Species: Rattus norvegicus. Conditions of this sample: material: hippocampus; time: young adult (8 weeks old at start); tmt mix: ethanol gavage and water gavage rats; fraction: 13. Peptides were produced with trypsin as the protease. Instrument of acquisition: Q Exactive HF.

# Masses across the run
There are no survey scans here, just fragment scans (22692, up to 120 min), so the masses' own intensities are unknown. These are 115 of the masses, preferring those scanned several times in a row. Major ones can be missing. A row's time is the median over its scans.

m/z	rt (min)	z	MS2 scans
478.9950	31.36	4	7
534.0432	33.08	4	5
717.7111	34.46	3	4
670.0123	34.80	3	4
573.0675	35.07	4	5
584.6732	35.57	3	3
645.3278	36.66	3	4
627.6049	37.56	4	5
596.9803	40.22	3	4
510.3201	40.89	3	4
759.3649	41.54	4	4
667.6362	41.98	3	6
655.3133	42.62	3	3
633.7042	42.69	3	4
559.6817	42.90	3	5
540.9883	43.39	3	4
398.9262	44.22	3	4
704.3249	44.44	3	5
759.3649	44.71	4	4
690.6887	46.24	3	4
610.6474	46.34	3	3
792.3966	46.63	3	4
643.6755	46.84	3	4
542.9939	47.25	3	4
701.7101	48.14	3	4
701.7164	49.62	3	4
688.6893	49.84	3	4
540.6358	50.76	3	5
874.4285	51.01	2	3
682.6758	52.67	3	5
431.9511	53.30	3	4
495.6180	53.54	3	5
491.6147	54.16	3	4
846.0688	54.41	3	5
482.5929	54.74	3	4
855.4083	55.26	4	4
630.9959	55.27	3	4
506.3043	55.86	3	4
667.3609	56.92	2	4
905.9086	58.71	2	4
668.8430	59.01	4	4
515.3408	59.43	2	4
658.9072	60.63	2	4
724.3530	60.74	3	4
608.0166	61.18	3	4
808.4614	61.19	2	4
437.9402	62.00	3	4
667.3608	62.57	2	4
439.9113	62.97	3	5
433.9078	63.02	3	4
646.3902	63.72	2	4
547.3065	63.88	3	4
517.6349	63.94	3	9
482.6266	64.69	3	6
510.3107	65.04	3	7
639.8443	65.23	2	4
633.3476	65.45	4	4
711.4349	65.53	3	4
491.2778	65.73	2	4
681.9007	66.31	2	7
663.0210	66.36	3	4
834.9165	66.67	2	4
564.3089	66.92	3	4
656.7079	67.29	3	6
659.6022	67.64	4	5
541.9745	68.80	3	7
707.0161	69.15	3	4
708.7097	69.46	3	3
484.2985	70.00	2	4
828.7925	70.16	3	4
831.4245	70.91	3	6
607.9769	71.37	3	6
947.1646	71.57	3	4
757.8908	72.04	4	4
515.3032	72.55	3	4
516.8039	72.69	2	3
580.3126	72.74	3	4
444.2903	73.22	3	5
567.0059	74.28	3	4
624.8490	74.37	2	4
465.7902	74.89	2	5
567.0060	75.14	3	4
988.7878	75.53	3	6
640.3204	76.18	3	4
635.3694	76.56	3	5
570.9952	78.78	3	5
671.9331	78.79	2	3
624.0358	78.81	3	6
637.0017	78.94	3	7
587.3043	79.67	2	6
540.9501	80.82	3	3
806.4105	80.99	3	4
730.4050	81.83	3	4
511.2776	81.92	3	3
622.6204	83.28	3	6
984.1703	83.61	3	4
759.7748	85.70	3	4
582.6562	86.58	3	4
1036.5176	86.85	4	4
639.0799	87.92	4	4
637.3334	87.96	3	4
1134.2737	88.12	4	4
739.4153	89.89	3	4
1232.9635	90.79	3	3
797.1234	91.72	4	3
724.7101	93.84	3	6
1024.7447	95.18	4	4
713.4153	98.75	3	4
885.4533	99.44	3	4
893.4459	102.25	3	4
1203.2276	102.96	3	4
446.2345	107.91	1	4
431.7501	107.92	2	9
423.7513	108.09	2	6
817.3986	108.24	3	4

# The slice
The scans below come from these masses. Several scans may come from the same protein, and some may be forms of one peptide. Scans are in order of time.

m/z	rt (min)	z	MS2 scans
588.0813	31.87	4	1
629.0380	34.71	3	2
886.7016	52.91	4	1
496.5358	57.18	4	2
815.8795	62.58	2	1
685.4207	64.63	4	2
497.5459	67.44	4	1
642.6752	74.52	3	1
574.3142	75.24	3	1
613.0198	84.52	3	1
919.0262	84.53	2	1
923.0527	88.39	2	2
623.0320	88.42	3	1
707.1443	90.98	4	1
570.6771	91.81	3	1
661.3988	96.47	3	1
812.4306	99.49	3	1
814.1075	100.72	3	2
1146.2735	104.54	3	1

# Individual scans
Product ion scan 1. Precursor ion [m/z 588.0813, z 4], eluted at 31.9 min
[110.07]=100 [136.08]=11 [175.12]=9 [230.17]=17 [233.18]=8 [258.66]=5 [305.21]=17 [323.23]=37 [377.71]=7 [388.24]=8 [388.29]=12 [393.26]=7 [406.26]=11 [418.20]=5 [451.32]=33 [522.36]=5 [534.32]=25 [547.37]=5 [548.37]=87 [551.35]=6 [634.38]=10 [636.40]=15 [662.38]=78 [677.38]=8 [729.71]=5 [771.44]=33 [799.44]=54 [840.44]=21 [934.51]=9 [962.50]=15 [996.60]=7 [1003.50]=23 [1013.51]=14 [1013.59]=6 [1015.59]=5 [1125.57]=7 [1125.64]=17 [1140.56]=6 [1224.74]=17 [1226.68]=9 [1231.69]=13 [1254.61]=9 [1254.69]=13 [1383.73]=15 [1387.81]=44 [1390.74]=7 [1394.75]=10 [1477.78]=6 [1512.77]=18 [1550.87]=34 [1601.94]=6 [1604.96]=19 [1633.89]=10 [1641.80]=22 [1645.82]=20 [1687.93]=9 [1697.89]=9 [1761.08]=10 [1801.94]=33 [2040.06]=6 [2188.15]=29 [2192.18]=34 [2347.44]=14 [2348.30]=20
Likeliest peptide: [TMTpro]-TQQHYYEK[TMTpro]DPK[TMTpro] [high]
Identified fragments: 451.32 y1 +K[TMTpro], 548.37 y2 +P, 1224.74 y5 +EK[TMTpro]D, 1387.81 y6 +Y, 1550.87 y7 +Y, 1687.93 y8 +H, 406.26 b1 +[TMTpro]-T, 534.32 b2 +Q, 662.38 b3 +Q, 799.44 b4 +H, 962.50 b5 +Y, 1125.57 b6 +Y, 1254.61 b7 +E, 1801.94 b9 +K[TMTpro]D, 634.38 a3, 771.44 a4, 934.51 a5, 677.38 EK[TMTpro]D internal, 840.44 YEK[TMTpro]D internal, 110.07 H immonium, 136.08 Y immonium, 305.21 tag ion

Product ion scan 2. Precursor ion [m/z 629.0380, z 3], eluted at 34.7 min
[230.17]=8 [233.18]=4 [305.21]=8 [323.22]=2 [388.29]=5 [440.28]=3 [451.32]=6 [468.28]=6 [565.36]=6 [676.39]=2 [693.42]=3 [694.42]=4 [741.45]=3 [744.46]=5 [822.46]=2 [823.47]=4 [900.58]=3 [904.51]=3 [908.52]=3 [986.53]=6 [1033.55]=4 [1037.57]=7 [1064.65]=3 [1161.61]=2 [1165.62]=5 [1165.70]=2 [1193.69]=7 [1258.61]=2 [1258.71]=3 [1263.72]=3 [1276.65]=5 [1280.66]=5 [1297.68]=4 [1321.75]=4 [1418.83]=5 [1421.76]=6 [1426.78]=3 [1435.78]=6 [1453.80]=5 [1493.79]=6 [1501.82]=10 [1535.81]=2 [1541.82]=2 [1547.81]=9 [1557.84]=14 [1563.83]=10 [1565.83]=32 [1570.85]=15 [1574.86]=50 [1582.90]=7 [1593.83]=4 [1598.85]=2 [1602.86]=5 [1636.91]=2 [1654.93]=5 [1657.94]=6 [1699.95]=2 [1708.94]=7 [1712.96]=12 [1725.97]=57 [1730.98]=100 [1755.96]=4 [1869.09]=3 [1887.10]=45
Likeliest peptide: [TMTpro]-YK[TMTpro]YEQNK[TMTpro] [fairly high]
Identified fragments: 451.32 y1 +K[TMTpro], 565.36 y2 +N, 693.42 y3 +Q, 822.46 y4 +E, 468.28 b1 +[TMTpro]-Y, 900.58 b2 +K[TMTpro], 676.39 y3-NH3, 440.28 a1, 305.21 tag ion

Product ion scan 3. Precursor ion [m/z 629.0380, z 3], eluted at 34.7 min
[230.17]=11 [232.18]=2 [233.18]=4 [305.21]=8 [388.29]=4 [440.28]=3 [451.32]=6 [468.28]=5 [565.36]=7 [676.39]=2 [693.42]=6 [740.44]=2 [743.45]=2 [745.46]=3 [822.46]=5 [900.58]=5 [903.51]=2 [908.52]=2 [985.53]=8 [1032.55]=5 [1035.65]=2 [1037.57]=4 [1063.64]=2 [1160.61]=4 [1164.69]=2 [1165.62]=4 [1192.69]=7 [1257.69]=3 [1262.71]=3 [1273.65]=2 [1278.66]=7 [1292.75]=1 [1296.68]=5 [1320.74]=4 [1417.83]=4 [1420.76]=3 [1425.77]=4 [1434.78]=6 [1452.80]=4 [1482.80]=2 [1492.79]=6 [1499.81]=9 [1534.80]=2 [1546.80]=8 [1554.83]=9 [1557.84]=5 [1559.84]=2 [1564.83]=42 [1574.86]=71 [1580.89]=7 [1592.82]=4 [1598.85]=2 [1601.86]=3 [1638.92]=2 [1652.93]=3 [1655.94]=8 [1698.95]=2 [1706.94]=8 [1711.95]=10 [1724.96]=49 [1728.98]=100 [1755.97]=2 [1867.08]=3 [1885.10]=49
The same precursor as scan 2 and at about the same time. Shared peaks include scan 2's b1, b2, y1, y2, y3 and y4.
Likeliest peptide: [TMTpro]-YK[TMTpro]YEQNK[TMTpro] [fairly high]
Identified fragments: 451.32 y1 +K[TMTpro], 565.36 y2 +N, 693.42 y3 +Q, 822.46 y4 +E, 985.53 y5 +Y, 1417.83 y6 +K[TMTpro], 468.28 b1 +[TMTpro]-Y, 900.58 b2 +K[TMTpro], 1063.64 b3 +Y, 1192.69 b4 +E, 1320.74 b5 +Q, 1434.78 b6 +N, 676.39 y3-NH3, 440.28 a1, 1035.65 a3, 1164.69 a4, 1292.75 a5, 1885.10 parent, 305.21 tag ion

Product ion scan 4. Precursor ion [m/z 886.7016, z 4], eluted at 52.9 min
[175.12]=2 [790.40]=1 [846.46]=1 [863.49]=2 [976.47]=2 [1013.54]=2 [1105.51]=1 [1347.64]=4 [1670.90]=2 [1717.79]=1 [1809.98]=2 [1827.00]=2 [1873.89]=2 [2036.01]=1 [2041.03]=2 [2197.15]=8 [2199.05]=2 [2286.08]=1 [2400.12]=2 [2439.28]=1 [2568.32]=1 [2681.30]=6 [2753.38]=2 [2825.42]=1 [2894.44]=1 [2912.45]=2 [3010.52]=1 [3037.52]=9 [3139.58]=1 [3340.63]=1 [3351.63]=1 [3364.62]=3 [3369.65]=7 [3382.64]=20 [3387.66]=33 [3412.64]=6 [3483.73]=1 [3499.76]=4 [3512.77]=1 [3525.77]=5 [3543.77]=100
Likeliest peptide: [TMTpro]-SDSLRPALNSPVERPGTDLEEGEASVQTER [high]
Identified fragments: 175.12 y1 +R, 790.40 y7, 976.47 y9 +GE, 1105.51 y10 +E, 1347.64 y12 +LE, 1717.79 y16, 1873.89 y17 +R, 2199.05 y20 +PVE, 2286.08 y21 +S, 2400.12 y22 +N, 2681.30 y25 +PAL, 3037.52 y28 +SLR, 863.49 b5, 1670.90 b13, 1827.00 b14 +R, 2197.15 b18, 2439.28 b20 +LE, 2568.32 b21 +E, 2825.42 b24 +GEA, 2912.45 b25 +S, 3139.58 b27 +VQ, 3369.65 b29 +TE, 846.46 b5-NH3, 1809.98 b14-NH3, 2894.44 b25-H2O, 3351.63 b29-H2O, 3543.77 parent

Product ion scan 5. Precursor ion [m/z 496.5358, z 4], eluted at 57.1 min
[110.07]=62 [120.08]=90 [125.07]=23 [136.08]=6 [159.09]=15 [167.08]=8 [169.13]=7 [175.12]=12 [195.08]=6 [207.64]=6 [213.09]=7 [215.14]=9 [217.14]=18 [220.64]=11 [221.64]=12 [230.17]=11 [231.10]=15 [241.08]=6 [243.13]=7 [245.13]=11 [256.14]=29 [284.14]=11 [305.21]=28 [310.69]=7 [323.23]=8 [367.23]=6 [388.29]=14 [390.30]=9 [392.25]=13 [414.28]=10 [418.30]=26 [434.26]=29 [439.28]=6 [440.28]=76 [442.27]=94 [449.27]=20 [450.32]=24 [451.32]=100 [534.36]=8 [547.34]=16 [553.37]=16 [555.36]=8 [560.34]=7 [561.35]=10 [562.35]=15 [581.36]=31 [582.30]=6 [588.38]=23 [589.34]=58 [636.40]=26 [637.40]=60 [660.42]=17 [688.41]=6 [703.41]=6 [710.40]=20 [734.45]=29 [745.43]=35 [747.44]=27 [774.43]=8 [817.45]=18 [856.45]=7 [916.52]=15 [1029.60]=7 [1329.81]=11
Likeliest peptide: [TMTpro]-YLELMIVNDHK[TMTpro] [high]
Identified fragments: 451.32 y1 +K[TMTpro], 588.38 y2 +H, 703.41 y3 +D, 817.45 y4 +N, 916.52 y5 +V, 1029.60 y6 +I, 581.36 b2 +[TMTpro]-YL, 710.40 b3 +E, 440.28 a1, 553.37 a2, 110.07 H immonium, 136.08 Y immonium, 305.21 tag ion

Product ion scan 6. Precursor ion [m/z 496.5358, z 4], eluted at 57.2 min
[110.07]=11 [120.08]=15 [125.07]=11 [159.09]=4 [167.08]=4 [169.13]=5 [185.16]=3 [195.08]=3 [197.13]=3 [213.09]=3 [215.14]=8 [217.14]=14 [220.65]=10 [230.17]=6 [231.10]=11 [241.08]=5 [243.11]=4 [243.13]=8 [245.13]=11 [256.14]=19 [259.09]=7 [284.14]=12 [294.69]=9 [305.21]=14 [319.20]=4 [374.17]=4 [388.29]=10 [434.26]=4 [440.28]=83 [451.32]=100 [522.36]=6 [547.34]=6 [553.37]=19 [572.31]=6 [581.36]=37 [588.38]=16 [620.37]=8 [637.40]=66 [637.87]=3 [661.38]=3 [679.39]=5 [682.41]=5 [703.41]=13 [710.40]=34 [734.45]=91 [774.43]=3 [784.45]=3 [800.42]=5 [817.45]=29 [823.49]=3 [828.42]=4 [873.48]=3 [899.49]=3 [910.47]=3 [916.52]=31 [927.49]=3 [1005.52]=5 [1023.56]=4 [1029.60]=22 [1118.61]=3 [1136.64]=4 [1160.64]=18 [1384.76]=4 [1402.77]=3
Same precursor as scan 5 and at about the same time. Shared peaks include scan 5's b2, b3, y1, y2, y3, y4, y5 and y6.
Likeliest peptide: [TMTpro]-YLELMIVNDHK[TMTpro] [high]
Identified fragments: 451.32 y1 +K[TMTpro], 588.38 y2 +H, 294.69 y2²⁺, 703.41 y3 +D, 817.45 y4 +N, 916.52 y5 +V, 1029.60 y6 +I, 1160.64 y7 +M, 1402.77 y9 +EL, 581.36 b2 +[TMTpro]-YL, 710.40 b3 +E, 823.49 b4 +L, 800.42 y4-NH3, 899.49 y5-NH3, 572.31 y7-NH3²⁺, 1384.76 y9-H2O, 440.28 a1, 553.37 a2, 682.41 a3, 215.14 LE-CO internal, 217.14 LM-CO internal, 243.13 LE internal, 245.13 LM internal, 374.17 ELM internal, 110.07 H immonium, 305.21 tag ion

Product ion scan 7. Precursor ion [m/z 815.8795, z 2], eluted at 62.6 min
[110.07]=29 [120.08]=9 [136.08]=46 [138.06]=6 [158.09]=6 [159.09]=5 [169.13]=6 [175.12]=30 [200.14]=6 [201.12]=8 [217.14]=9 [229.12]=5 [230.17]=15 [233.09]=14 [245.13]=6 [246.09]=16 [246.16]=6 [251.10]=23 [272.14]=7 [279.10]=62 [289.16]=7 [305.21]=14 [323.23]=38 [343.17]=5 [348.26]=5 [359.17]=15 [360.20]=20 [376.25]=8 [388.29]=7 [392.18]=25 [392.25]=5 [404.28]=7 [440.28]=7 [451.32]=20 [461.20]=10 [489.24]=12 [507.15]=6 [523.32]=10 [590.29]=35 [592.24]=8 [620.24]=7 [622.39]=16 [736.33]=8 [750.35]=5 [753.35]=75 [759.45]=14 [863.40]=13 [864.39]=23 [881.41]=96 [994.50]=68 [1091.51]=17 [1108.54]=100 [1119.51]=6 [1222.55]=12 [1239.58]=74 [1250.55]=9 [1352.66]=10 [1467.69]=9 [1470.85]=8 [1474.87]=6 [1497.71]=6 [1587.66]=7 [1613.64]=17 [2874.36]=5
Likeliest peptide: YDIMNLQYTEANR [high]
Identified fragments: 175.12 y1 +R, 289.16 y2 +N, 360.20 y3 +A, 489.24 y4 +E, 590.29 y5 +T, 753.35 y6 +Y, 881.41 y7 +Q, 994.50 y8 +L, 1108.54 y9 +N, 1239.58 y10 +M, 1352.66 y11 +I, 1467.69 y12 +D, 279.10 b2 +YD, 392.18 b3 +I, 750.35 b6 +MNL, 158.09 y1-NH3, 272.14 y2-NH3, 343.17 y3-NH3, 736.33 y6-NH3, 863.40 y7-H2O, 864.39 y7-NH3, 1091.51 y9-NH3, 1222.55 y10-NH3, 620.24 b5-NH3, 251.10 a2, 201.12 DI-CO internal, 217.14 IM-CO internal, 229.12 DI internal, 245.13 IM internal, 246.09 MN internal, 359.17 IMN internal, 136.08 Y immonium

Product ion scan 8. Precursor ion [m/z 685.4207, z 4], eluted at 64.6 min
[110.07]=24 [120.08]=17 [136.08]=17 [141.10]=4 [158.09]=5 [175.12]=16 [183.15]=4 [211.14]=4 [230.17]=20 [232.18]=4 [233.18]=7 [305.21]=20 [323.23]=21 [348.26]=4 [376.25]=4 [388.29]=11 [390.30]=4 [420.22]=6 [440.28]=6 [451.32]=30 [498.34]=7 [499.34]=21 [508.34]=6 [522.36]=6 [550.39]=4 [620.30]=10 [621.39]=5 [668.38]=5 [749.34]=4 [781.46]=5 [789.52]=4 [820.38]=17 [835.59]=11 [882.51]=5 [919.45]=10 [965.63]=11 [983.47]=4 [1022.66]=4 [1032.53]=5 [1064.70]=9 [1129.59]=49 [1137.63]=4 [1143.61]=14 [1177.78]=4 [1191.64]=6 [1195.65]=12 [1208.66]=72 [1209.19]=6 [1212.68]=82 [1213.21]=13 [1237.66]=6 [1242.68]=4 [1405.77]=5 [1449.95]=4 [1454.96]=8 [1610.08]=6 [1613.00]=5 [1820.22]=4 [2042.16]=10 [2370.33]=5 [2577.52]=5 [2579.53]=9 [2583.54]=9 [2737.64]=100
Likeliest peptide: [TMTpro]-K[TMTpro]VEVIK[TMTpro]PLVAEAETSGR [high]
Identified fragments: 175.12 y1 +R, 420.22 y4 +TSG, 620.30 y6 +AE, 749.34 y7 +E, 820.38 y8 +A, 919.45 y9 +V, 1032.53 y10 +L, 1129.59 y11 +P, 965.63 b3 +[TMTpro]-K[TMTpro]VE, 1064.70 b4 +V, 1177.78 b5 +I, 1610.08 b6 +K[TMTpro], 1820.22 b8 +PL, 158.09 y1-NH3, 305.21 tag ion

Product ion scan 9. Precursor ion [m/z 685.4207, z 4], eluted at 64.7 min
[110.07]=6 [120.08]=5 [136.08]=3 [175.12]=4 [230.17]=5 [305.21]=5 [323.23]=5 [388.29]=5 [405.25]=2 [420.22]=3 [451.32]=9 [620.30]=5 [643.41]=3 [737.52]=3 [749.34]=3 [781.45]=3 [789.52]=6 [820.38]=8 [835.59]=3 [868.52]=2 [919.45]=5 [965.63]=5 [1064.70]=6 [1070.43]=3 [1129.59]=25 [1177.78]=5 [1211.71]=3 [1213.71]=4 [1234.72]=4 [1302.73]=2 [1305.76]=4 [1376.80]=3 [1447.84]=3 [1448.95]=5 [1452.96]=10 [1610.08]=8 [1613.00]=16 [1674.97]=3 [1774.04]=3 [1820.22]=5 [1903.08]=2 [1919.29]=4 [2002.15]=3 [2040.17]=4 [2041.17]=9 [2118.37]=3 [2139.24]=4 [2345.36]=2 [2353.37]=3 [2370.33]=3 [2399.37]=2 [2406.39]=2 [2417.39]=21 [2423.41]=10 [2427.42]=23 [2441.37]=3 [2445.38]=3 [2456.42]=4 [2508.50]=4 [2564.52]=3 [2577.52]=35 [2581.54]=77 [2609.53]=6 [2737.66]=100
Same precursor as scan 8 and at about the same time. The peaks in common include scan 8's b8, y1, y4, y6, y7, y8, y9 and y11.
Likeliest peptide: [TMTpro]-K[TMTpro]VEVIK[TMTpro]PLVAEAETSGR [high]
Identified fragments: 175.12 y1 +R, 420.22 y4 +TSG, 620.30 y6 +AE, 749.34 y7 +E, 820.38 y8 +A, 919.45 y9 +V, 1129.59 y11 +PL, 781.45 y12²⁺ +K[TMTpro], 1674.97 y13 +I, 1774.04 y14 +V, 1903.08 y15 +E, 2002.15 y16 +V, 737.52 b1 +[TMTpro]-K[TMTpro], 965.63 b3 +VE, 1064.70 b4 +V, 1177.78 b5 +I, 1610.08 b6 +K[TMTpro], 1820.22 b8 +PL, 1919.29 b9 +V, 305.21 tag ion

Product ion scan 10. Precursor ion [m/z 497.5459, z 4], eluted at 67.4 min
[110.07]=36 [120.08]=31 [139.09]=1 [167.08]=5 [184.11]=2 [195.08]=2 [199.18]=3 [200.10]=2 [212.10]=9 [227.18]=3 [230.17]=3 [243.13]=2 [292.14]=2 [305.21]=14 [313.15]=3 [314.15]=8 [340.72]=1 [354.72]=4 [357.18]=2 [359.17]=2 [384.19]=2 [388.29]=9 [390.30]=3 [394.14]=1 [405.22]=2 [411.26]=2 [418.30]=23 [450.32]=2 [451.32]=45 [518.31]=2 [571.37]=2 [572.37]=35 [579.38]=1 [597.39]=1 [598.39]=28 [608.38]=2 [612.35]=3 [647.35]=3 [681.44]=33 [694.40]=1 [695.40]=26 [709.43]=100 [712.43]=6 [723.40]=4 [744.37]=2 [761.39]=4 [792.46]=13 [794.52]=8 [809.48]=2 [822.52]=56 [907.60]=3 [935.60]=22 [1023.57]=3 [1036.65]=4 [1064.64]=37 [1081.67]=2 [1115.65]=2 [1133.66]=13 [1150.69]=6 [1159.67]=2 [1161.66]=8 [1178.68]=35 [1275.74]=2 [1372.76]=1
Likeliest peptide: [TMTpro]-LPGHLLENPNFK[TMTpro] [high]
Identified fragments: 451.32 y1 +K[TMTpro], 598.39 y2 +F, 712.43 y3 +N, 809.48 y4 +P, 418.30 b1 +[TMTpro]-L, 572.37 b3 +PG, 709.43 b4 +H, 822.52 b5 +L, 935.60 b6 +L, 1064.64 b7 +E, 1178.68 b8 +N, 1275.74 b9 +P, 792.46 y4-NH3, 1161.66 b8-NH3, 1372.76 b10-NH3, 390.30 a1, 681.44 a4, 794.52 a5, 907.60 a6, 1036.65 a7, 1150.69 a8, 184.11 NP-CO internal, 199.18 LL-CO internal, 212.10 NP internal, 227.18 LL internal, 243.13 LE internal, 292.14 PGH internal, 357.18 LEN internal, 359.17 PNF internal, 405.22 PGHL internal, 518.31 PGHLL internal, 647.35 PGHLLE internal, 110.07 H immonium, 120.08 F immonium, 305.21 tag ion

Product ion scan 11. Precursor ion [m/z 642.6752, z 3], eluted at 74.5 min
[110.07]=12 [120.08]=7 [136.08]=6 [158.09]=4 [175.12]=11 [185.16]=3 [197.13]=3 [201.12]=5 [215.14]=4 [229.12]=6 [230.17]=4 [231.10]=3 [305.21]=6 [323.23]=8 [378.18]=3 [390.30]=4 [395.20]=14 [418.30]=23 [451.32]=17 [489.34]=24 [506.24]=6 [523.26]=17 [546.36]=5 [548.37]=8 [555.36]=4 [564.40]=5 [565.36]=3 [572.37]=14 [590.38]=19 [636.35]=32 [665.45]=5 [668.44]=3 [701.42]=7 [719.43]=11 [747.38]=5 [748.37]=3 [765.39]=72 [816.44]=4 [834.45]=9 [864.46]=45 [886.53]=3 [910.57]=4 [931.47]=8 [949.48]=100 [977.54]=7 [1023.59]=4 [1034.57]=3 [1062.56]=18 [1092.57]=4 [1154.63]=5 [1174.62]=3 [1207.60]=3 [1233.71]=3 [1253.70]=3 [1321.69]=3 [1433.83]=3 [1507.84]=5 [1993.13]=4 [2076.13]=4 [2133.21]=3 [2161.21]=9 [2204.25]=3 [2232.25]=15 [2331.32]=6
Likeliest peptide: [TMTpro]-IATEDDLVEIQGYR [high]
Identified fragments: 175.12 y1 +R, 395.20 y3 +GY, 523.26 y4 +Q, 636.35 y5 +I, 765.39 y6 +E, 864.46 y7 +V, 977.54 y8 +L, 1092.57 y9 +D, 1207.60 y10 +D, 418.30 b1 +[TMTpro]-I, 489.34 b2 +A, 590.38 b3 +T, 719.43 b4 +E, 834.45 b5 +D, 949.48 b6 +D, 1062.56 b7 +L, 158.09 y1-NH3, 378.18 y3-NH3, 506.24 y4-NH3, 747.38 y6-H2O, 748.37 y6-NH3, 572.37 b3-H2O, 701.42 b4-H2O, 816.44 b5-H2O, 931.47 b6-H2O, 390.30 a1, 1034.57 a7, 201.12 DL-CO internal, 229.12 DL internal, 231.10 TE internal, 136.08 Y immonium, 305.21 tag ion

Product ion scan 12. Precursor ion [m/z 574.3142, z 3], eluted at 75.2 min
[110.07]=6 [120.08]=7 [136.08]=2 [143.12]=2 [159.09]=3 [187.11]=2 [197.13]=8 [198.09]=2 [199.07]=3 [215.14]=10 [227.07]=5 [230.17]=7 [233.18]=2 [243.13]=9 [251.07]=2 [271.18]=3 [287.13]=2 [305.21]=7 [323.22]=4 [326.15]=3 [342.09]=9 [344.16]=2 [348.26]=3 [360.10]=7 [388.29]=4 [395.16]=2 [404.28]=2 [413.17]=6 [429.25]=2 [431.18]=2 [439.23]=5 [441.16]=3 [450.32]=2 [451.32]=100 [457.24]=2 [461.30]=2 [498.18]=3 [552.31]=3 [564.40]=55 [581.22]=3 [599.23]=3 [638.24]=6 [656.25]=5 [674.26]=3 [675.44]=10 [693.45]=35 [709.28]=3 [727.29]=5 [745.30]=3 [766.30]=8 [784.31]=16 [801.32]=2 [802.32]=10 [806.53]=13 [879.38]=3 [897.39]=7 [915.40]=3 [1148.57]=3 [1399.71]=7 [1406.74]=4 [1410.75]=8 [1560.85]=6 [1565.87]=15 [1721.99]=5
Likeliest peptide: EDDVGTGAGLLEIK[TMTpro] [high]
Identified fragments: 451.32 y1 +K[TMTpro], 564.40 y2 +I, 693.45 y3 +E, 806.53 y4 +L, 360.10 b3 +EDD, 674.26 b7, 745.30 b8 +A, 802.32 b9 +G, 915.40 b10 +L, 675.44 y3-H2O, 227.07 b2-H2O, 342.09 b3-H2O, 441.16 b4-H2O, 498.18 b5-H2O, 599.23 b6-H2O, 656.25 b7-H2O, 727.29 b8-H2O, 784.31 b9-H2O, 897.39 b10-H2O, 215.14 LE-CO internal, 243.13 LE internal, 287.13 GTGA internal, 305.21 tag ion

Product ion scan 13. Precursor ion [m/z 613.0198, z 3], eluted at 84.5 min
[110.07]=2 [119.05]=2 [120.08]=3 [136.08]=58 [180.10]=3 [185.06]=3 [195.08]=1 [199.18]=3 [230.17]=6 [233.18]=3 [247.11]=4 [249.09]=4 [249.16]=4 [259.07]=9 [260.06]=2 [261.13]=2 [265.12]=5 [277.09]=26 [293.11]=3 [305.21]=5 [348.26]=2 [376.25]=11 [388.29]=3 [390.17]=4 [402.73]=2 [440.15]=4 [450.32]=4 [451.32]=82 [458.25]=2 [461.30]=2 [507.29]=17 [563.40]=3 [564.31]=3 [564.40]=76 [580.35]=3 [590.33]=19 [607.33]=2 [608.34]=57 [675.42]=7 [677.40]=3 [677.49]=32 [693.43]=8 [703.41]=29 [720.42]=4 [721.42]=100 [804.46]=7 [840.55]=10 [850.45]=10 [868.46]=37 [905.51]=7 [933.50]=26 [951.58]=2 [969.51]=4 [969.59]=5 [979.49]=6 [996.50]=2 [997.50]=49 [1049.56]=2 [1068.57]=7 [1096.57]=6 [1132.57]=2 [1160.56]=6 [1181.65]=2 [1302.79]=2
Likeliest peptide: [TMTpro]-AMTLM[Oxidation]EYLIK[TMTpro] [high]
Identified fragments: 451.32 y1 +K[TMTpro], 564.40 y2 +I, 677.49 y3 +L, 840.55 y4 +Y, 969.59 y5 +E, 376.25 b1 +[TMTpro]-A, 507.29 b2 +M, 608.34 b3 +T, 721.42 b4 +L, 868.46 b5 +M[Oxidation], 997.50 b6 +E, 1160.56 b7 +Y, 951.58 y5-H2O, 590.33 b3-H2O, 703.41 b4-H2O, 804.46 b5-CH4SO, 850.45 b5-H2O, 933.50 b6-CH4SO, 979.49 b6-H2O, 1096.57 b7-CH4SO, 348.26 a1, 580.35 a3, 693.43 a4, 969.51 a6, 1132.57 a7, 249.09 M[Oxidation]E-CO internal, 259.07 M[Oxidation]E-H2O internal, 261.13 LM[Oxidation] internal, 265.12 EY-CO internal, 277.09 M[Oxidation]E internal, 293.11 EY internal, 390.17 LM[Oxidation]E internal, 440.15 M[Oxidation]EY internal, 136.08 Y immonium, 305.21 tag ion

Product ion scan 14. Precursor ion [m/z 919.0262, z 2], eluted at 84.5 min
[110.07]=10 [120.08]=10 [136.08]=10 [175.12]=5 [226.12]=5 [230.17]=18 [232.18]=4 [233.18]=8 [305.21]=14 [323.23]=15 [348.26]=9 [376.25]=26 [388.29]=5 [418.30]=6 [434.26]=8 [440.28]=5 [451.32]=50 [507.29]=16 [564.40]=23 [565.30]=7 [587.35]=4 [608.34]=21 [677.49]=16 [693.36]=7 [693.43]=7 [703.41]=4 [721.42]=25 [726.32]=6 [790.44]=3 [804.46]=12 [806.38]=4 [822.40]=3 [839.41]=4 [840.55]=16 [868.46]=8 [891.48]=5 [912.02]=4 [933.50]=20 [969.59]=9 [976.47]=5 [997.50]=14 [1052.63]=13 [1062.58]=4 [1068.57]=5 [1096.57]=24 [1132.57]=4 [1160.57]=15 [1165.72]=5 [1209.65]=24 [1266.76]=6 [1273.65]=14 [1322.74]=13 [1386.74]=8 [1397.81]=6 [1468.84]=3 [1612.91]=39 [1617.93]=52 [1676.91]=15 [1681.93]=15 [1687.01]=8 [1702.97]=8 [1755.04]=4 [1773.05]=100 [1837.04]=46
Same neutral mass as scan 13, in a different charge state and at about the same time. Shared peaks include that scan's b5, b6, b7, y1, y2, y3, y4 and y5.
Likeliest peptide: [TMTpro]-AMTLM[Oxidation]EYLIK[TMTpro] [high]
Identified fragments: 451.32 y1 +K[TMTpro], 564.40 y2 +I, 677.49 y3 +L, 840.55 y4 +Y, 969.59 y5 +E, 376.25 b1 +[TMTpro]-A, 507.29 b2 +M, 608.34 b3 +T, 721.42 b4 +L, 868.46 b5 +M[Oxidation], 997.50 b6 +E, 1160.57 b7 +Y, 1273.65 b8 +L, 1386.74 b9 +I, 1052.63 y6-CH4SO, 1165.72 y7-CH4SO, 1266.76 y8-CH4SO, 1397.81 y9-CH4SO, 703.41 b4-H2O, 804.46 b5-CH4SO, 933.50 b6-CH4SO, 1096.57 b7-CH4SO, 1209.65 b8-CH4SO, 1322.74 b9-CH4SO, 348.26 a1, 693.43 a4, 1132.57 a7, 1837.04 parent, 136.08 Y immonium, 305.21 tag ion

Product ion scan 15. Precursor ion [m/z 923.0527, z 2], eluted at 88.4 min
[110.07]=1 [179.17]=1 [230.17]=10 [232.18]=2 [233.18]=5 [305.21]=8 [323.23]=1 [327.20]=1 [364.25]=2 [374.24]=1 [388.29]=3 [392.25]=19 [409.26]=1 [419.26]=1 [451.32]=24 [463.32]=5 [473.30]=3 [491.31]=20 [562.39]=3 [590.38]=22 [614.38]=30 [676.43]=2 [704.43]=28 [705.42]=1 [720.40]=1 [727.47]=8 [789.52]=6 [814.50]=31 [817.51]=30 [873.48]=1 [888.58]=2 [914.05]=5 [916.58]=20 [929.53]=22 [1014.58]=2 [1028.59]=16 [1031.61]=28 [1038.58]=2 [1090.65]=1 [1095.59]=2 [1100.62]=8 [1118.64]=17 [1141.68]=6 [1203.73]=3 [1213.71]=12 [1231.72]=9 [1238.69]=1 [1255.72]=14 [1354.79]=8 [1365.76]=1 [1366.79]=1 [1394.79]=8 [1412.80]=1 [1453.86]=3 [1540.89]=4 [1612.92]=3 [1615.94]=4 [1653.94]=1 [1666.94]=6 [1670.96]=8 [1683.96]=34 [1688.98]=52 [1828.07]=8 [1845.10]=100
Likeliest peptide: [TMTpro]-SVVNLVDSIYK[TMTpro] [high]
Identified fragments: 451.32 y1 +K[TMTpro], 614.38 y2 +Y, 727.47 y3 +I, 814.50 y4 +S, 929.53 y5 +D, 1028.59 y6 +V, 1141.68 y7 +L, 1255.72 y8 +N, 1354.79 y9 +V, 1453.86 y10 +V, 392.25 b1 +[TMTpro]-S, 491.31 b2 +V, 590.38 b3 +V, 704.43 b4 +N, 817.51 b5 +L, 916.58 b6 +V, 1031.61 b7 +D, 1118.64 b8 +S, 1231.72 b9 +I, 1394.79 b10 +Y, 1238.69 y8-NH3, 473.30 b2-H2O, 1014.58 b7-NH3, 1100.62 b8-H2O, 1213.71 b9-H2O, 364.25 a1, 463.32 a2, 562.39 a3, 676.43 a4, 789.52 a5, 888.58 a6, 1090.65 a8, 1203.73 a9, 1366.79 a10, 914.05 parent-H2O²⁺, 1845.10 parent, 327.20 VNL internal, 305.21 tag ion

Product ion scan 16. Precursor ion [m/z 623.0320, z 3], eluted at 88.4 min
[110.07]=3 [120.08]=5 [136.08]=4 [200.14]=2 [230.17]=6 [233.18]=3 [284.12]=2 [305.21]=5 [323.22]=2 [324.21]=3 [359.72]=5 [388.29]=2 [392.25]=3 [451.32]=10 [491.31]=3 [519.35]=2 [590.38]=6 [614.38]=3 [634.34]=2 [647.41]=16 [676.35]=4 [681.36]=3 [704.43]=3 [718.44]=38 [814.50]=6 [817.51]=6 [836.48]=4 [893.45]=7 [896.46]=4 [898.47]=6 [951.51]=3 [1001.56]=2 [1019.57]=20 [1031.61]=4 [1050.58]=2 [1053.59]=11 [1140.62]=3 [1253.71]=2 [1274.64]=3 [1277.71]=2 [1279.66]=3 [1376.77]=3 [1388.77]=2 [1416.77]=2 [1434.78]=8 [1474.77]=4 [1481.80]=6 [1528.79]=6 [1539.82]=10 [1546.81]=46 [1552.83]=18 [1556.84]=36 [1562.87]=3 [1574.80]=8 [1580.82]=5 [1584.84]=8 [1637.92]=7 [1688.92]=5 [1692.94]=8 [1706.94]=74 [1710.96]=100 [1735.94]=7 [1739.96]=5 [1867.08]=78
Likeliest peptide: [TMTpro]-SVVNLVDSIYK[TMTpro] with a sodium ion in place of a proton (+21.982 Da) (unlocalised) [low]
Identified fragments: 451.32 y1 +K[TMTpro], 614.38 y2 +Y, 814.50 y4 +SI, 951.51 y5 +D[Cation:Na], 1050.58 y6 +V, 1277.71 y8 +NL, 1376.77 y9 +V, 392.25 b1 +[TMTpro]-S, 491.31 b2 +V, 590.38 b3 +V, 704.43 b4 +N, 817.51 b5 +L, 1053.59 b7 +VD[Cation:Na], 1140.62 b8 +S, 1253.71 b9 +I, 1416.77 b10 +Y, 1388.77 a10, 1867.08 parent, 136.08 Y immonium, 305.21 tag ion

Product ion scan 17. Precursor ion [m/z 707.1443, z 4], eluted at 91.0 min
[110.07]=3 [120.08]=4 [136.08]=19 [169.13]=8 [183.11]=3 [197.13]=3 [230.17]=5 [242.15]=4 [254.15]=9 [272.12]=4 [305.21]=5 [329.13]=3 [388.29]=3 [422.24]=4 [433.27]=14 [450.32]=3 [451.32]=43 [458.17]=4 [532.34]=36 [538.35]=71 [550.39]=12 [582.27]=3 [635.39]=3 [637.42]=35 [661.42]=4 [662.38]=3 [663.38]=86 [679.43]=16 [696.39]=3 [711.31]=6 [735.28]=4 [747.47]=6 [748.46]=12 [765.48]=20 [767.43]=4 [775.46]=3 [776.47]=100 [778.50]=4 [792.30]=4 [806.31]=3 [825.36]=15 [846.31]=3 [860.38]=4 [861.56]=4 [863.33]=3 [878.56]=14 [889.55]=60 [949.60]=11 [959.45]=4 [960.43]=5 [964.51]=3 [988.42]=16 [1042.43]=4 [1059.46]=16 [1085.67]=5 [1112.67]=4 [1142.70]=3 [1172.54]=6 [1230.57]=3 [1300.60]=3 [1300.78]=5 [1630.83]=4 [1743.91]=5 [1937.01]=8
Likeliest peptide: [TMTpro]-QVMIIPVGPAC[Carbamidomethyl]ENYALQVSK[TMTpro] [high]
Identified fragments: 451.32 y1 +K[TMTpro], 538.35 y2 +S, 637.42 y3 +V, 765.48 y4 +Q, 878.56 y5 +L, 949.60 y6 +A, 1112.67 y7 +Y, 1937.01 y15, 433.27 b1 +[TMTpro]-Q, 532.34 b2 +V, 663.38 b3 +M, 776.47 b4 +I, 889.55 b5 +I, 1085.67 b7 +PV, 1142.70 b8 +G, 747.47 y4-H2O, 748.46 y4-NH3, 635.39 a3, 861.56 a5, 169.13 PV-CO internal, 197.13 PV internal, 242.15 LQ internal, 254.15 PVG internal, 329.13 PAC[Carbamidomethyl] internal, 422.24 PVGPA internal, 458.17 PAC[Carbamidomethyl]E internal, 582.27 PVGPAC[Carbamidomethyl] internal, 735.28 PAC[Carbamidomethyl]ENY internal, 136.08 Y immonium, 305.21 tag ion

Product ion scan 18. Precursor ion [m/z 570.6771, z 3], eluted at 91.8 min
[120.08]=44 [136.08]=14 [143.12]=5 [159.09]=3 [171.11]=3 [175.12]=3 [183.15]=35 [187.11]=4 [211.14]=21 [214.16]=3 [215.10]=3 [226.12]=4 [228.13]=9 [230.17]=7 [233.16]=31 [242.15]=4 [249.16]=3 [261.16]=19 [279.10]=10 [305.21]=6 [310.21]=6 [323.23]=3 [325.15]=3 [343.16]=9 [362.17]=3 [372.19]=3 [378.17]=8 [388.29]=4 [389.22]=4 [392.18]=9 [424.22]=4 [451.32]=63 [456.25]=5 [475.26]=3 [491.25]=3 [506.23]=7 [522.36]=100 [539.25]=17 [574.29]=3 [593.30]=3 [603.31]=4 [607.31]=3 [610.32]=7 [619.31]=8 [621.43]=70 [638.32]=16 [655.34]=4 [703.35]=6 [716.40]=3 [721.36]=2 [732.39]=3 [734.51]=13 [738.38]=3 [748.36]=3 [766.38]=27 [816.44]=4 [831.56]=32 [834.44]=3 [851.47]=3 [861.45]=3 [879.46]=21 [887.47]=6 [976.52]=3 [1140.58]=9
Likeliest peptide: FLYDVQLPIVAK[TMTpro] [high]
Identified fragments: 451.32 y1 +K[TMTpro], 522.36 y2 +A, 621.43 y3 +V, 734.51 y4 +I, 831.56 y5 +P, 261.16 b2 +FL, 424.22 b3 +Y, 539.25 b4 +D, 638.32 b5 +V, 766.38 b6 +Q, 879.46 b7 +L, 976.52 b8 +P, 748.36 b6-H2O, 861.45 b7-H2O, 233.16 a2, 610.32 a5, 738.38 a6, 851.47 a7, 143.12 VA-CO internal, 171.11 VA internal, 183.15 LP-CO internal, 187.11 DV-CO internal, 211.14 LP internal, 214.16 QL-CO internal, 215.10 DV internal, 228.13 VQ internal, 242.15 QL internal, 279.10 YD internal, 310.21 PIV internal, 343.16 DVQ internal, 378.17 YDV internal, 392.18 LYD internal, 456.25 DVQL internal, 491.25 LYDV internal, 506.23 YDVQ internal, 120.08 F immonium, 136.08 Y immonium, 305.21 tag ion

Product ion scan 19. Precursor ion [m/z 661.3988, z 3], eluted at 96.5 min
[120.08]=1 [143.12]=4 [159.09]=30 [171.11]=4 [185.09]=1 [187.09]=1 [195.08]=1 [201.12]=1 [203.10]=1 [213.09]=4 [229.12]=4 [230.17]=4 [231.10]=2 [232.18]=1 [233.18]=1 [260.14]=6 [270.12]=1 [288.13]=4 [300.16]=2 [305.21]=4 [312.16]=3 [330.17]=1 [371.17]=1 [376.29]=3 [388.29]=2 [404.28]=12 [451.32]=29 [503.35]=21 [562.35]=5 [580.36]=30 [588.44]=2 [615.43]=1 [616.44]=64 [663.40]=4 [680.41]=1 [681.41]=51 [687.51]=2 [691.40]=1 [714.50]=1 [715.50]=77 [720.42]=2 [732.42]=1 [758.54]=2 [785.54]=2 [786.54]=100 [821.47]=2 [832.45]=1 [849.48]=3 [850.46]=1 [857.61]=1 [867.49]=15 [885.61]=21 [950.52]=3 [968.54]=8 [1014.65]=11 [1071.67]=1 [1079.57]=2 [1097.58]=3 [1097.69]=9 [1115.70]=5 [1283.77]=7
Likeliest peptide: [TMTpro]-VVLVAVETWTEK[TMTpro] [high]
Identified fragments: 451.32 y1 +K[TMTpro], 580.36 y2 +E, 681.41 y3 +T, 867.49 y4 +W, 968.54 y5 +T, 1097.58 y6 +E, 404.28 b1 +[TMTpro]-V, 503.35 b2 +V, 616.44 b3 +L, 715.50 b4 +V, 786.54 b5 +A, 885.61 b6 +V, 1014.65 b7 +E, 1115.70 b8 +T, 562.35 y2-H2O, 663.40 y3-H2O, 849.48 y4-H2O, 850.46 y4-NH3, 950.52 y5-H2O, 1079.57 y6-H2O, 1097.69 b8-H2O, 1283.77 b9-H2O, 376.29 a1, 588.44 a3, 687.51 a4, 758.54 a5, 857.61 a6, 143.12 VA-CO internal, 171.11 VA internal, 201.12 VE-CO internal, 203.10 ET-CO internal, 213.09 ET-H2O internal, 229.12 VE internal, 231.10 ET internal, 260.14 TW-CO internal, 270.12 TW-H2O internal, 288.13 TW internal, 300.16 AVE internal, 312.16 VET-H2O internal, 330.17 VET internal, 159.09 W immonium, 305.21 tag ion

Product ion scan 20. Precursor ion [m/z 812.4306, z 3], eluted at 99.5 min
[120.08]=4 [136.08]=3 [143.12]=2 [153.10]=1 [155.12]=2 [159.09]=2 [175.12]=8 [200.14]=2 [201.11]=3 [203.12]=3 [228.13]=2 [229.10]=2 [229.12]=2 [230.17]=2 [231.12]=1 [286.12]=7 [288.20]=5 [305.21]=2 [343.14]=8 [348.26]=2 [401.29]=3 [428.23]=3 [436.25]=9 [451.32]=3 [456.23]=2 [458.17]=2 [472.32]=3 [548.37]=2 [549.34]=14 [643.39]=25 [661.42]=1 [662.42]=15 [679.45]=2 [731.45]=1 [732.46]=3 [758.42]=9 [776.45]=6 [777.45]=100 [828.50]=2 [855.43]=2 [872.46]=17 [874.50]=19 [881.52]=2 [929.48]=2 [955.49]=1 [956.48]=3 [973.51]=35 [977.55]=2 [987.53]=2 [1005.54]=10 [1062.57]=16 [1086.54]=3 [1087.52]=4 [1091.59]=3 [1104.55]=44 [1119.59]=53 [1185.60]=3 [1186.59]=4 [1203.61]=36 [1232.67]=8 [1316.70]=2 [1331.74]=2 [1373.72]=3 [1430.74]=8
Likeliest peptide: [TMTpro]-MLLDPMGGIVMTNDGNAILR [high]
Identified fragments: 175.12 y1 +R, 288.20 y2 +L, 401.29 y3 +I, 472.32 y4 +A, 643.39 y6 +GN, 758.42 y7 +D, 872.46 y8 +N, 973.51 y9 +T, 1104.55 y10 +M, 1203.61 y11 +V, 1316.70 y12 +I, 1373.72 y13 +G, 1430.74 y14 +G, 436.25 b1 +[TMTpro]-M, 549.34 b2 +L, 662.42 b3 +L, 777.45 b4 +D, 874.50 b5 +P, 1005.54 b6 +M, 1062.57 b7 +G, 1119.59 b8 +G, 1232.67 b9 +I, 1331.74 b10 +V, 855.43 y8-NH3, 955.49 y9-H2O, 956.48 y9-NH3, 1086.54 y10-H2O, 1087.52 y10-NH3, 1185.60 y11-H2O, 1186.59 y11-NH3, 987.53 b6-H2O, 977.55 a6, 1091.59 a8, 201.11 PM-CO internal, 203.12 VM-CO internal, 228.13 GGI internal, 229.10 PM internal, 229.12 LD internal, 231.12 VM internal, 286.12 PMG internal, 343.14 PMGG internal, 456.23 PMGGI internal, 305.21 tag ion

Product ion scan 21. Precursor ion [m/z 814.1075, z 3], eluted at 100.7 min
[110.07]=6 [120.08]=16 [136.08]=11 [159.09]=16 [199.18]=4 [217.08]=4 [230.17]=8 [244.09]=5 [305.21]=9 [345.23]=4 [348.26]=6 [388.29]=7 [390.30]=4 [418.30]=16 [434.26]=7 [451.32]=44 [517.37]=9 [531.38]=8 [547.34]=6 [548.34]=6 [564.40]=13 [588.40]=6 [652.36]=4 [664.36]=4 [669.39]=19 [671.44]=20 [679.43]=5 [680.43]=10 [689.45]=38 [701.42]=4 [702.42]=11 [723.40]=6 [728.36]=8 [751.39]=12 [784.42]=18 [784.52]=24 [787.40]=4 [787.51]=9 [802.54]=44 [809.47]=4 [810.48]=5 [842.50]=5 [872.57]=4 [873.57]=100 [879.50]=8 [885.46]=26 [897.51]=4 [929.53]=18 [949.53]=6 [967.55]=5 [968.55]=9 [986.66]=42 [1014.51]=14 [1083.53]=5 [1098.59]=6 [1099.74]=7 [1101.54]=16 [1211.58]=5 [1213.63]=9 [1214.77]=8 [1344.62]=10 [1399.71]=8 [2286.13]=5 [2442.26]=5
Likeliest peptide: [TMTpro]-LVYESAMNWISYDLK[TMTpro] [high]
Identified fragments: 451.32 y1 +K[TMTpro], 564.40 y2 +L, 679.43 y3 +D, 842.50 y4 +Y, 929.53 y5 +S, 418.30 b1 +[TMTpro]-L, 517.37 b2 +V, 680.43 b3 +Y, 809.47 b4 +E, 967.55 b6 +SA, 1098.59 b7 +M, 949.53 b6-H2O, 390.30 a1, 136.08 Y immonium, 159.09 W immonium, 305.21 tag ion

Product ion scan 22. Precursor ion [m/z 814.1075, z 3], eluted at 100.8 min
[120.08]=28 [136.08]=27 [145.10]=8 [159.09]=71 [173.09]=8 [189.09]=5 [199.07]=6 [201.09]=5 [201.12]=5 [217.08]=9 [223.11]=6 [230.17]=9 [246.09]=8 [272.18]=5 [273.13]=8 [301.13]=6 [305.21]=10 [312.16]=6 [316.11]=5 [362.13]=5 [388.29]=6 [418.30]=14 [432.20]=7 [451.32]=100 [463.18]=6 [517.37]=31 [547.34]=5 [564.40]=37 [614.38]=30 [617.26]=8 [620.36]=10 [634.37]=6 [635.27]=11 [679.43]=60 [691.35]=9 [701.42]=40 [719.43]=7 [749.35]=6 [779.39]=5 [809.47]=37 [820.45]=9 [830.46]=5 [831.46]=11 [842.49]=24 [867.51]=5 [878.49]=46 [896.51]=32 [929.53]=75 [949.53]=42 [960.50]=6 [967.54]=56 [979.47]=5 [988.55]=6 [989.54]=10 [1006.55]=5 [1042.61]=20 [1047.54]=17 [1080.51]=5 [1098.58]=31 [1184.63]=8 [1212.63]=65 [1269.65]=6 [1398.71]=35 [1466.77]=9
Same precursor as scan 21 and at about the same time. Recurring here: that scan's b4, b6, b7, y1, y2, y3, y4 and y5.
Likeliest peptide: [TMTpro]-LVYESAMNWISYDLK[TMTpro] [high]
Identified fragments: 451.32 y1 +K[TMTpro], 564.40 y2 +L, 679.43 y3 +D, 842.49 y4 +Y, 929.53 y5 +S, 1042.61 y6 +I, 418.30 b1 +[TMTpro]-L, 517.37 b2 +V, 809.47 b4 +YE, 896.51 b5 +S, 967.54 b6 +A, 1098.58 b7 +M, 1212.63 b8 +N, 1398.71 b9 +W, 878.49 b5-H2O, 949.53 b6-H2O, 1184.63 a8, 189.09 ES-CO internal, 199.07 ES-H2O internal, 201.12 IS internal, 217.08 ES internal, 246.09 MN internal, 273.13 NW-CO internal, 301.13 NW internal, 136.08 Y immonium, 159.09 W immonium, 305.21 tag ion

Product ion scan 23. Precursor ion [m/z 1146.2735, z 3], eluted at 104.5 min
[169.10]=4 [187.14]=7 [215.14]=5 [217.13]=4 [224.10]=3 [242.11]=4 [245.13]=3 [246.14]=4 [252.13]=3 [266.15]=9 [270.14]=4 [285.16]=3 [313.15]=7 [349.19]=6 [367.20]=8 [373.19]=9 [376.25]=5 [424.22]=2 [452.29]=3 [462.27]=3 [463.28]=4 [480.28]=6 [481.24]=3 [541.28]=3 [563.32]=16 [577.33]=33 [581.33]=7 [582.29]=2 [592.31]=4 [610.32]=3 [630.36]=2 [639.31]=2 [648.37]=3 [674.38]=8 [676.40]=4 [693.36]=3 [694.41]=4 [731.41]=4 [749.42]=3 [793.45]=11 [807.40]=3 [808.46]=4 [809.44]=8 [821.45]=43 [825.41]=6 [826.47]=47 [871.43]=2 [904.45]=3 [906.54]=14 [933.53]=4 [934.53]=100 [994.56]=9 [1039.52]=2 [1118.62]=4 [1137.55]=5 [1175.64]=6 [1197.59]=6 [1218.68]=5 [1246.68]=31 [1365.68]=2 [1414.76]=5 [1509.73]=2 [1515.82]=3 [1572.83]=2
Likeliest peptide: [TMTpro]-ASNPFLPSGAPATGPSVTNPFQPAPPATLTLN [fairly high]
Identified fragments: 246.14 y2 +LN, 826.47 y8, 994.56 y10 +PA, 376.25 b1 +[TMTpro]-A, 463.28 b2 +S, 577.33 b3 +N, 674.38 b4 +P, 821.45 b5 +F, 934.53 b6 +L, 1118.62 b8 +PS, 1175.64 b9 +G, 1246.68 b10 +A, 1414.76 b12 +PA, 1515.82 b13 +T, 1572.83 b14 +G, 808.46 y8-H2O, 809.44 y8-NH3, 793.45 a5, 906.54 a6, 1218.68 a10, 169.10 AP internal, 187.14 TL-CO internal, 215.14 TL internal, 217.13 PF-CO internal, 224.10 PSG-H2O internal, 242.11 PSG internal, 245.13 PF internal, 252.13 PAT-H2O internal, 266.15 PAP internal, 270.14 PAT internal, 313.15 TNP internal, 367.20 PPAT internal, 373.19 PFQ internal, 424.22 PATGP internal, 480.28 PPATL internal, 481.24 PSGAPA internal, 541.28 PFQPA internal, 581.33 PPATLT internal

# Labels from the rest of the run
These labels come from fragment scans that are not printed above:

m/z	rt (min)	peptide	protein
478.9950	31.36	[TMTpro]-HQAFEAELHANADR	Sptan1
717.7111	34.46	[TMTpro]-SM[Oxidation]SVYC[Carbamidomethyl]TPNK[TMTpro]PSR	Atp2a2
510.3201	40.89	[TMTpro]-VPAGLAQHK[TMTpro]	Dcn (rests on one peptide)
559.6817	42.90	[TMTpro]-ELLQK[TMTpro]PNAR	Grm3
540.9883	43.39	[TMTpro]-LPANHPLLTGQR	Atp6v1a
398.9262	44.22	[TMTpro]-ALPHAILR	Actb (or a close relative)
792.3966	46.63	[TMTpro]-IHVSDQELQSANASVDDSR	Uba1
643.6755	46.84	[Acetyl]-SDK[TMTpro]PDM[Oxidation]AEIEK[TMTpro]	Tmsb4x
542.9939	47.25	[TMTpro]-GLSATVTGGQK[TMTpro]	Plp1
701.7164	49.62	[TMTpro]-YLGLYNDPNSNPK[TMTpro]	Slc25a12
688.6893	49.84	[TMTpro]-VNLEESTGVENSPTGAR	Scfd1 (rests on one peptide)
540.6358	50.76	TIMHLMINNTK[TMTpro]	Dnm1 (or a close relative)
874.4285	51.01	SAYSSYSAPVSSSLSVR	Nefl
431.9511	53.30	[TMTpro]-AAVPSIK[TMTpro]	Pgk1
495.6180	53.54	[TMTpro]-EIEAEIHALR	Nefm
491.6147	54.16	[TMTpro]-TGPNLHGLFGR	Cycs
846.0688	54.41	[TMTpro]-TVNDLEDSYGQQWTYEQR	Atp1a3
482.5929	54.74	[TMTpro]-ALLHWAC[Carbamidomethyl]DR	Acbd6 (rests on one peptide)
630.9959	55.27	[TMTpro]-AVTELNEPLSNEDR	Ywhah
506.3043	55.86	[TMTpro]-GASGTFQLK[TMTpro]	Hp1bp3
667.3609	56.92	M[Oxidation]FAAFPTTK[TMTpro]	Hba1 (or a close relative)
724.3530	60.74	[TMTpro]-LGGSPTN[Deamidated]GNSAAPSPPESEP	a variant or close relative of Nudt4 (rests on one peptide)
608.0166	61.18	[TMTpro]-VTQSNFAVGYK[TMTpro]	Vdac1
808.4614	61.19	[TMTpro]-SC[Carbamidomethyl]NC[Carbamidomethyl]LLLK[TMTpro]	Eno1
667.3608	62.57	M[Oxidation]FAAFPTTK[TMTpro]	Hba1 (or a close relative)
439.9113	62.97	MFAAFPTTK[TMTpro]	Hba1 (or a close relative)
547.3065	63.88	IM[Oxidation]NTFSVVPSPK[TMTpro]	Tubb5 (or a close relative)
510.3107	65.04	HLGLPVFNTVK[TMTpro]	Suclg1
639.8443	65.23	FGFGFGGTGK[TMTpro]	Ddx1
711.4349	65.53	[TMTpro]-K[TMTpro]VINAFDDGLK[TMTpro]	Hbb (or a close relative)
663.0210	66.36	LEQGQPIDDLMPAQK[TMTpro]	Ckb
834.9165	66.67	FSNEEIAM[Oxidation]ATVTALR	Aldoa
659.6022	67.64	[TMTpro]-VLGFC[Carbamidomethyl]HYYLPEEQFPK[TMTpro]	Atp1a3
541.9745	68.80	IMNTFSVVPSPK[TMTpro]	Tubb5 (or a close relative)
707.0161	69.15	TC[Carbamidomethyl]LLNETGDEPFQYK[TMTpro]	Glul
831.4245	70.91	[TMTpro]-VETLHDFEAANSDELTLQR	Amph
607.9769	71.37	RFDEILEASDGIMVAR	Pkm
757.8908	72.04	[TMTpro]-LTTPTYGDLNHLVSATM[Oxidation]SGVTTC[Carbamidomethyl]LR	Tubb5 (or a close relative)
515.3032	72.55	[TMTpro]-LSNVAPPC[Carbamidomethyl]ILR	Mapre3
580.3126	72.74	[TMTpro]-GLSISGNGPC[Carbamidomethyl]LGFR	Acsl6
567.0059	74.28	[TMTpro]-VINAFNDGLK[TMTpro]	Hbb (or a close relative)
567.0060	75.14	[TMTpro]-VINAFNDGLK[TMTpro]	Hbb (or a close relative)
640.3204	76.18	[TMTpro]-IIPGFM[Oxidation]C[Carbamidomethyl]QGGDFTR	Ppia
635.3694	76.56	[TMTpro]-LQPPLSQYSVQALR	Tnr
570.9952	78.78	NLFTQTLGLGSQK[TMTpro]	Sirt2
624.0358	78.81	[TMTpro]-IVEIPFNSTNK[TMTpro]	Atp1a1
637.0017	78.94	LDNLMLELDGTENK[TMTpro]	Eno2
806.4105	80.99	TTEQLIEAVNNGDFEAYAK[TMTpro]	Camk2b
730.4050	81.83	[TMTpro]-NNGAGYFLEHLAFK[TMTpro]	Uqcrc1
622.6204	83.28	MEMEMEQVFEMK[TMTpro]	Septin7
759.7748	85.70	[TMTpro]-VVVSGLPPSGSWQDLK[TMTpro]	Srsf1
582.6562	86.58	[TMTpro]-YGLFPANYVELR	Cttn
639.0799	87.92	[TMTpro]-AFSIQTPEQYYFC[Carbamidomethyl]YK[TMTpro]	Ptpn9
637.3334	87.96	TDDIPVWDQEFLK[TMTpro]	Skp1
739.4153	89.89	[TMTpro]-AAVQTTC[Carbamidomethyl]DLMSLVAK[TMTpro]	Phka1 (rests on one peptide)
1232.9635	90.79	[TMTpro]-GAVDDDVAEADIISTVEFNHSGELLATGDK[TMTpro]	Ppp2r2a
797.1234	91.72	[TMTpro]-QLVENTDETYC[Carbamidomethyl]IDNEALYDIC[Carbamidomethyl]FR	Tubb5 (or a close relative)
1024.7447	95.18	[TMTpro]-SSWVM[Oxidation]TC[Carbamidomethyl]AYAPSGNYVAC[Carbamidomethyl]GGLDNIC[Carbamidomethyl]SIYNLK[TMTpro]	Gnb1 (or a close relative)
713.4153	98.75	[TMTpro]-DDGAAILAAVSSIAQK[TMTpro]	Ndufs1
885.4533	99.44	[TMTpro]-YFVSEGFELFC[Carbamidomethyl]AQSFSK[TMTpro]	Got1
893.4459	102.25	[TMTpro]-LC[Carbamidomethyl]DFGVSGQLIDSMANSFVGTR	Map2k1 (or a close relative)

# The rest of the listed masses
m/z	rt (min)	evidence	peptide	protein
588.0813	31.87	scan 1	[TMTpro]-TQQHYYEK[TMTpro]DPK[TMTpro]	a variant or close relative of Pygm
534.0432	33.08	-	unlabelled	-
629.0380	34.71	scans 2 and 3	[TMTpro]-YK[TMTpro]YEQNK[TMTpro]	Gna11
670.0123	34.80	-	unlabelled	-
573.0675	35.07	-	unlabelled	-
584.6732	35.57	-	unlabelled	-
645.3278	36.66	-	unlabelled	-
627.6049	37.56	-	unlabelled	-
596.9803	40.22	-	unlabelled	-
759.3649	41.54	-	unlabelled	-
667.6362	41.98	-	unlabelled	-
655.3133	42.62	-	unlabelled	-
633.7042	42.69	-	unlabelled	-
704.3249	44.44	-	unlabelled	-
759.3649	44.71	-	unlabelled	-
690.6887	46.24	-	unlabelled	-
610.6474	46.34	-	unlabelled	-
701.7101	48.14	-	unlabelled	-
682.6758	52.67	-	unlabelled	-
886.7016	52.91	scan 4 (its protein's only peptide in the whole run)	[TMTpro]-SDSLRPALNSPVERPGTDLEEGEASVQTER	Amfr (rests on one peptide)
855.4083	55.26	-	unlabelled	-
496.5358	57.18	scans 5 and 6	[TMTpro]-YLELMIVNDHK[TMTpro]	Adam23
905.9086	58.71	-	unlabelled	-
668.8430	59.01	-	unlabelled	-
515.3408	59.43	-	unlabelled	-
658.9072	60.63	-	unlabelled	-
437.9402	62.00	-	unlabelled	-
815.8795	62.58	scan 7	YDIMNLQYTEANR	Grm1
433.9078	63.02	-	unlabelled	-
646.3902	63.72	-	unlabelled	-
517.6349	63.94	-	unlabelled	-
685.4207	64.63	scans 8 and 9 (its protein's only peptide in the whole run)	[TMTpro]-K[TMTpro]VEVIK[TMTpro]PLVAEAETSGR	Hmgcr (rests on one peptide)
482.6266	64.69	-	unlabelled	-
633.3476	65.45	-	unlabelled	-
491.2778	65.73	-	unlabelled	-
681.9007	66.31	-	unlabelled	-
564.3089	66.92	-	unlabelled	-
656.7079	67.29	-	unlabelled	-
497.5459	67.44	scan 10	[TMTpro]-LPGHLLENPNFK[TMTpro]	Grm1
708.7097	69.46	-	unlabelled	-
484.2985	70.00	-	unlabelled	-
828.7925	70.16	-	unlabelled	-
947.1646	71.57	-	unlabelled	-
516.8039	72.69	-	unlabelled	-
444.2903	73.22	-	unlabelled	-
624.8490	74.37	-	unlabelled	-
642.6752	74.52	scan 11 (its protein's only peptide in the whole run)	[TMTpro]-IATEDDLVEIQGYR	Mfn1 (rests on one peptide)
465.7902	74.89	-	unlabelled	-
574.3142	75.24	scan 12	EDDVGTGAGLLEIK[TMTpro]	Cct3
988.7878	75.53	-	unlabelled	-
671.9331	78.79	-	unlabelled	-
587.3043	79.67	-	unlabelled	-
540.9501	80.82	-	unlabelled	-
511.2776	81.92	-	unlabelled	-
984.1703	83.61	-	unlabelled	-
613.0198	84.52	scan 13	[TMTpro]-AMTLM[Oxidation]EYLIK[TMTpro]	Epn1
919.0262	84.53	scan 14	[TMTpro]-AMTLM[Oxidation]EYLIK[TMTpro]	Epn1
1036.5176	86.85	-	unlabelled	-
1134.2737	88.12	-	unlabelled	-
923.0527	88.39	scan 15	[TMTpro]-SVVNLVDSIYK[TMTpro]	Adam23
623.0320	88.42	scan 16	[TMTpro]-SVVNLVDSIYK[TMTpro] and a sodium ion in place of a proton (+21.982 Da), position not fixed by the fragments (only a guess)	Adam23, if the peptide is right
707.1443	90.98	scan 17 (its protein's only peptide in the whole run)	[TMTpro]-QVMIIPVGPAC[Carbamidomethyl]ENYALQVSK[TMTpro]	Tars3 (rests on one peptide)
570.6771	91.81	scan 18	FLYDVQLPIVAK[TMTpro]	Mthfd1l
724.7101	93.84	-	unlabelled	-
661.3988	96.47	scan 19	[TMTpro]-VVLVAVETWTEK[TMTpro]	Adam23
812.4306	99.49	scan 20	[TMTpro]-MLLDPMGGIVMTNDGNAILR	Cct3
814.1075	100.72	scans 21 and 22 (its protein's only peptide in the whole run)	[TMTpro]-LVYESAMNWISYDLK[TMTpro]	Enc1 (rests on one peptide)
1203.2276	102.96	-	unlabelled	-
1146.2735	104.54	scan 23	[TMTpro]-ASNPFLPSGAPATGPSVTNPFQPAPPATLTLN	Epn1
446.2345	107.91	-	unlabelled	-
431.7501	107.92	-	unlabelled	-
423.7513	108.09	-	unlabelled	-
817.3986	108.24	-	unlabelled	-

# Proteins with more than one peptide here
- Scans 5, 6, 15 and 19: 3 peptides of ADAM metallopeptidase domain 23 (Adam23, A0A8I6AMQ9). These scans cover residues 296-306, 324-334 and 341-352 of its 879 residues. Scan 16 may belong here too.
- Scans 7 and 10: 2 peptides of Metabotropic glutamate receptor 1 (Grm1, P23385). These scans cover residues 380-391 and 479-491 of its 1199 residues.
- Scans 12 and 20: 2 peptides of T-complex protein 1 subunit gamma (Cct3, Q6P502). These scans cover residues 49-68 and 340-353 of its 545 residues.
- Scans 13, 14 and 23: 2 peptides of Epsin-1 (Epn1, O88339). These scans cover residues 77-86 and 499-530 of its 575 residues.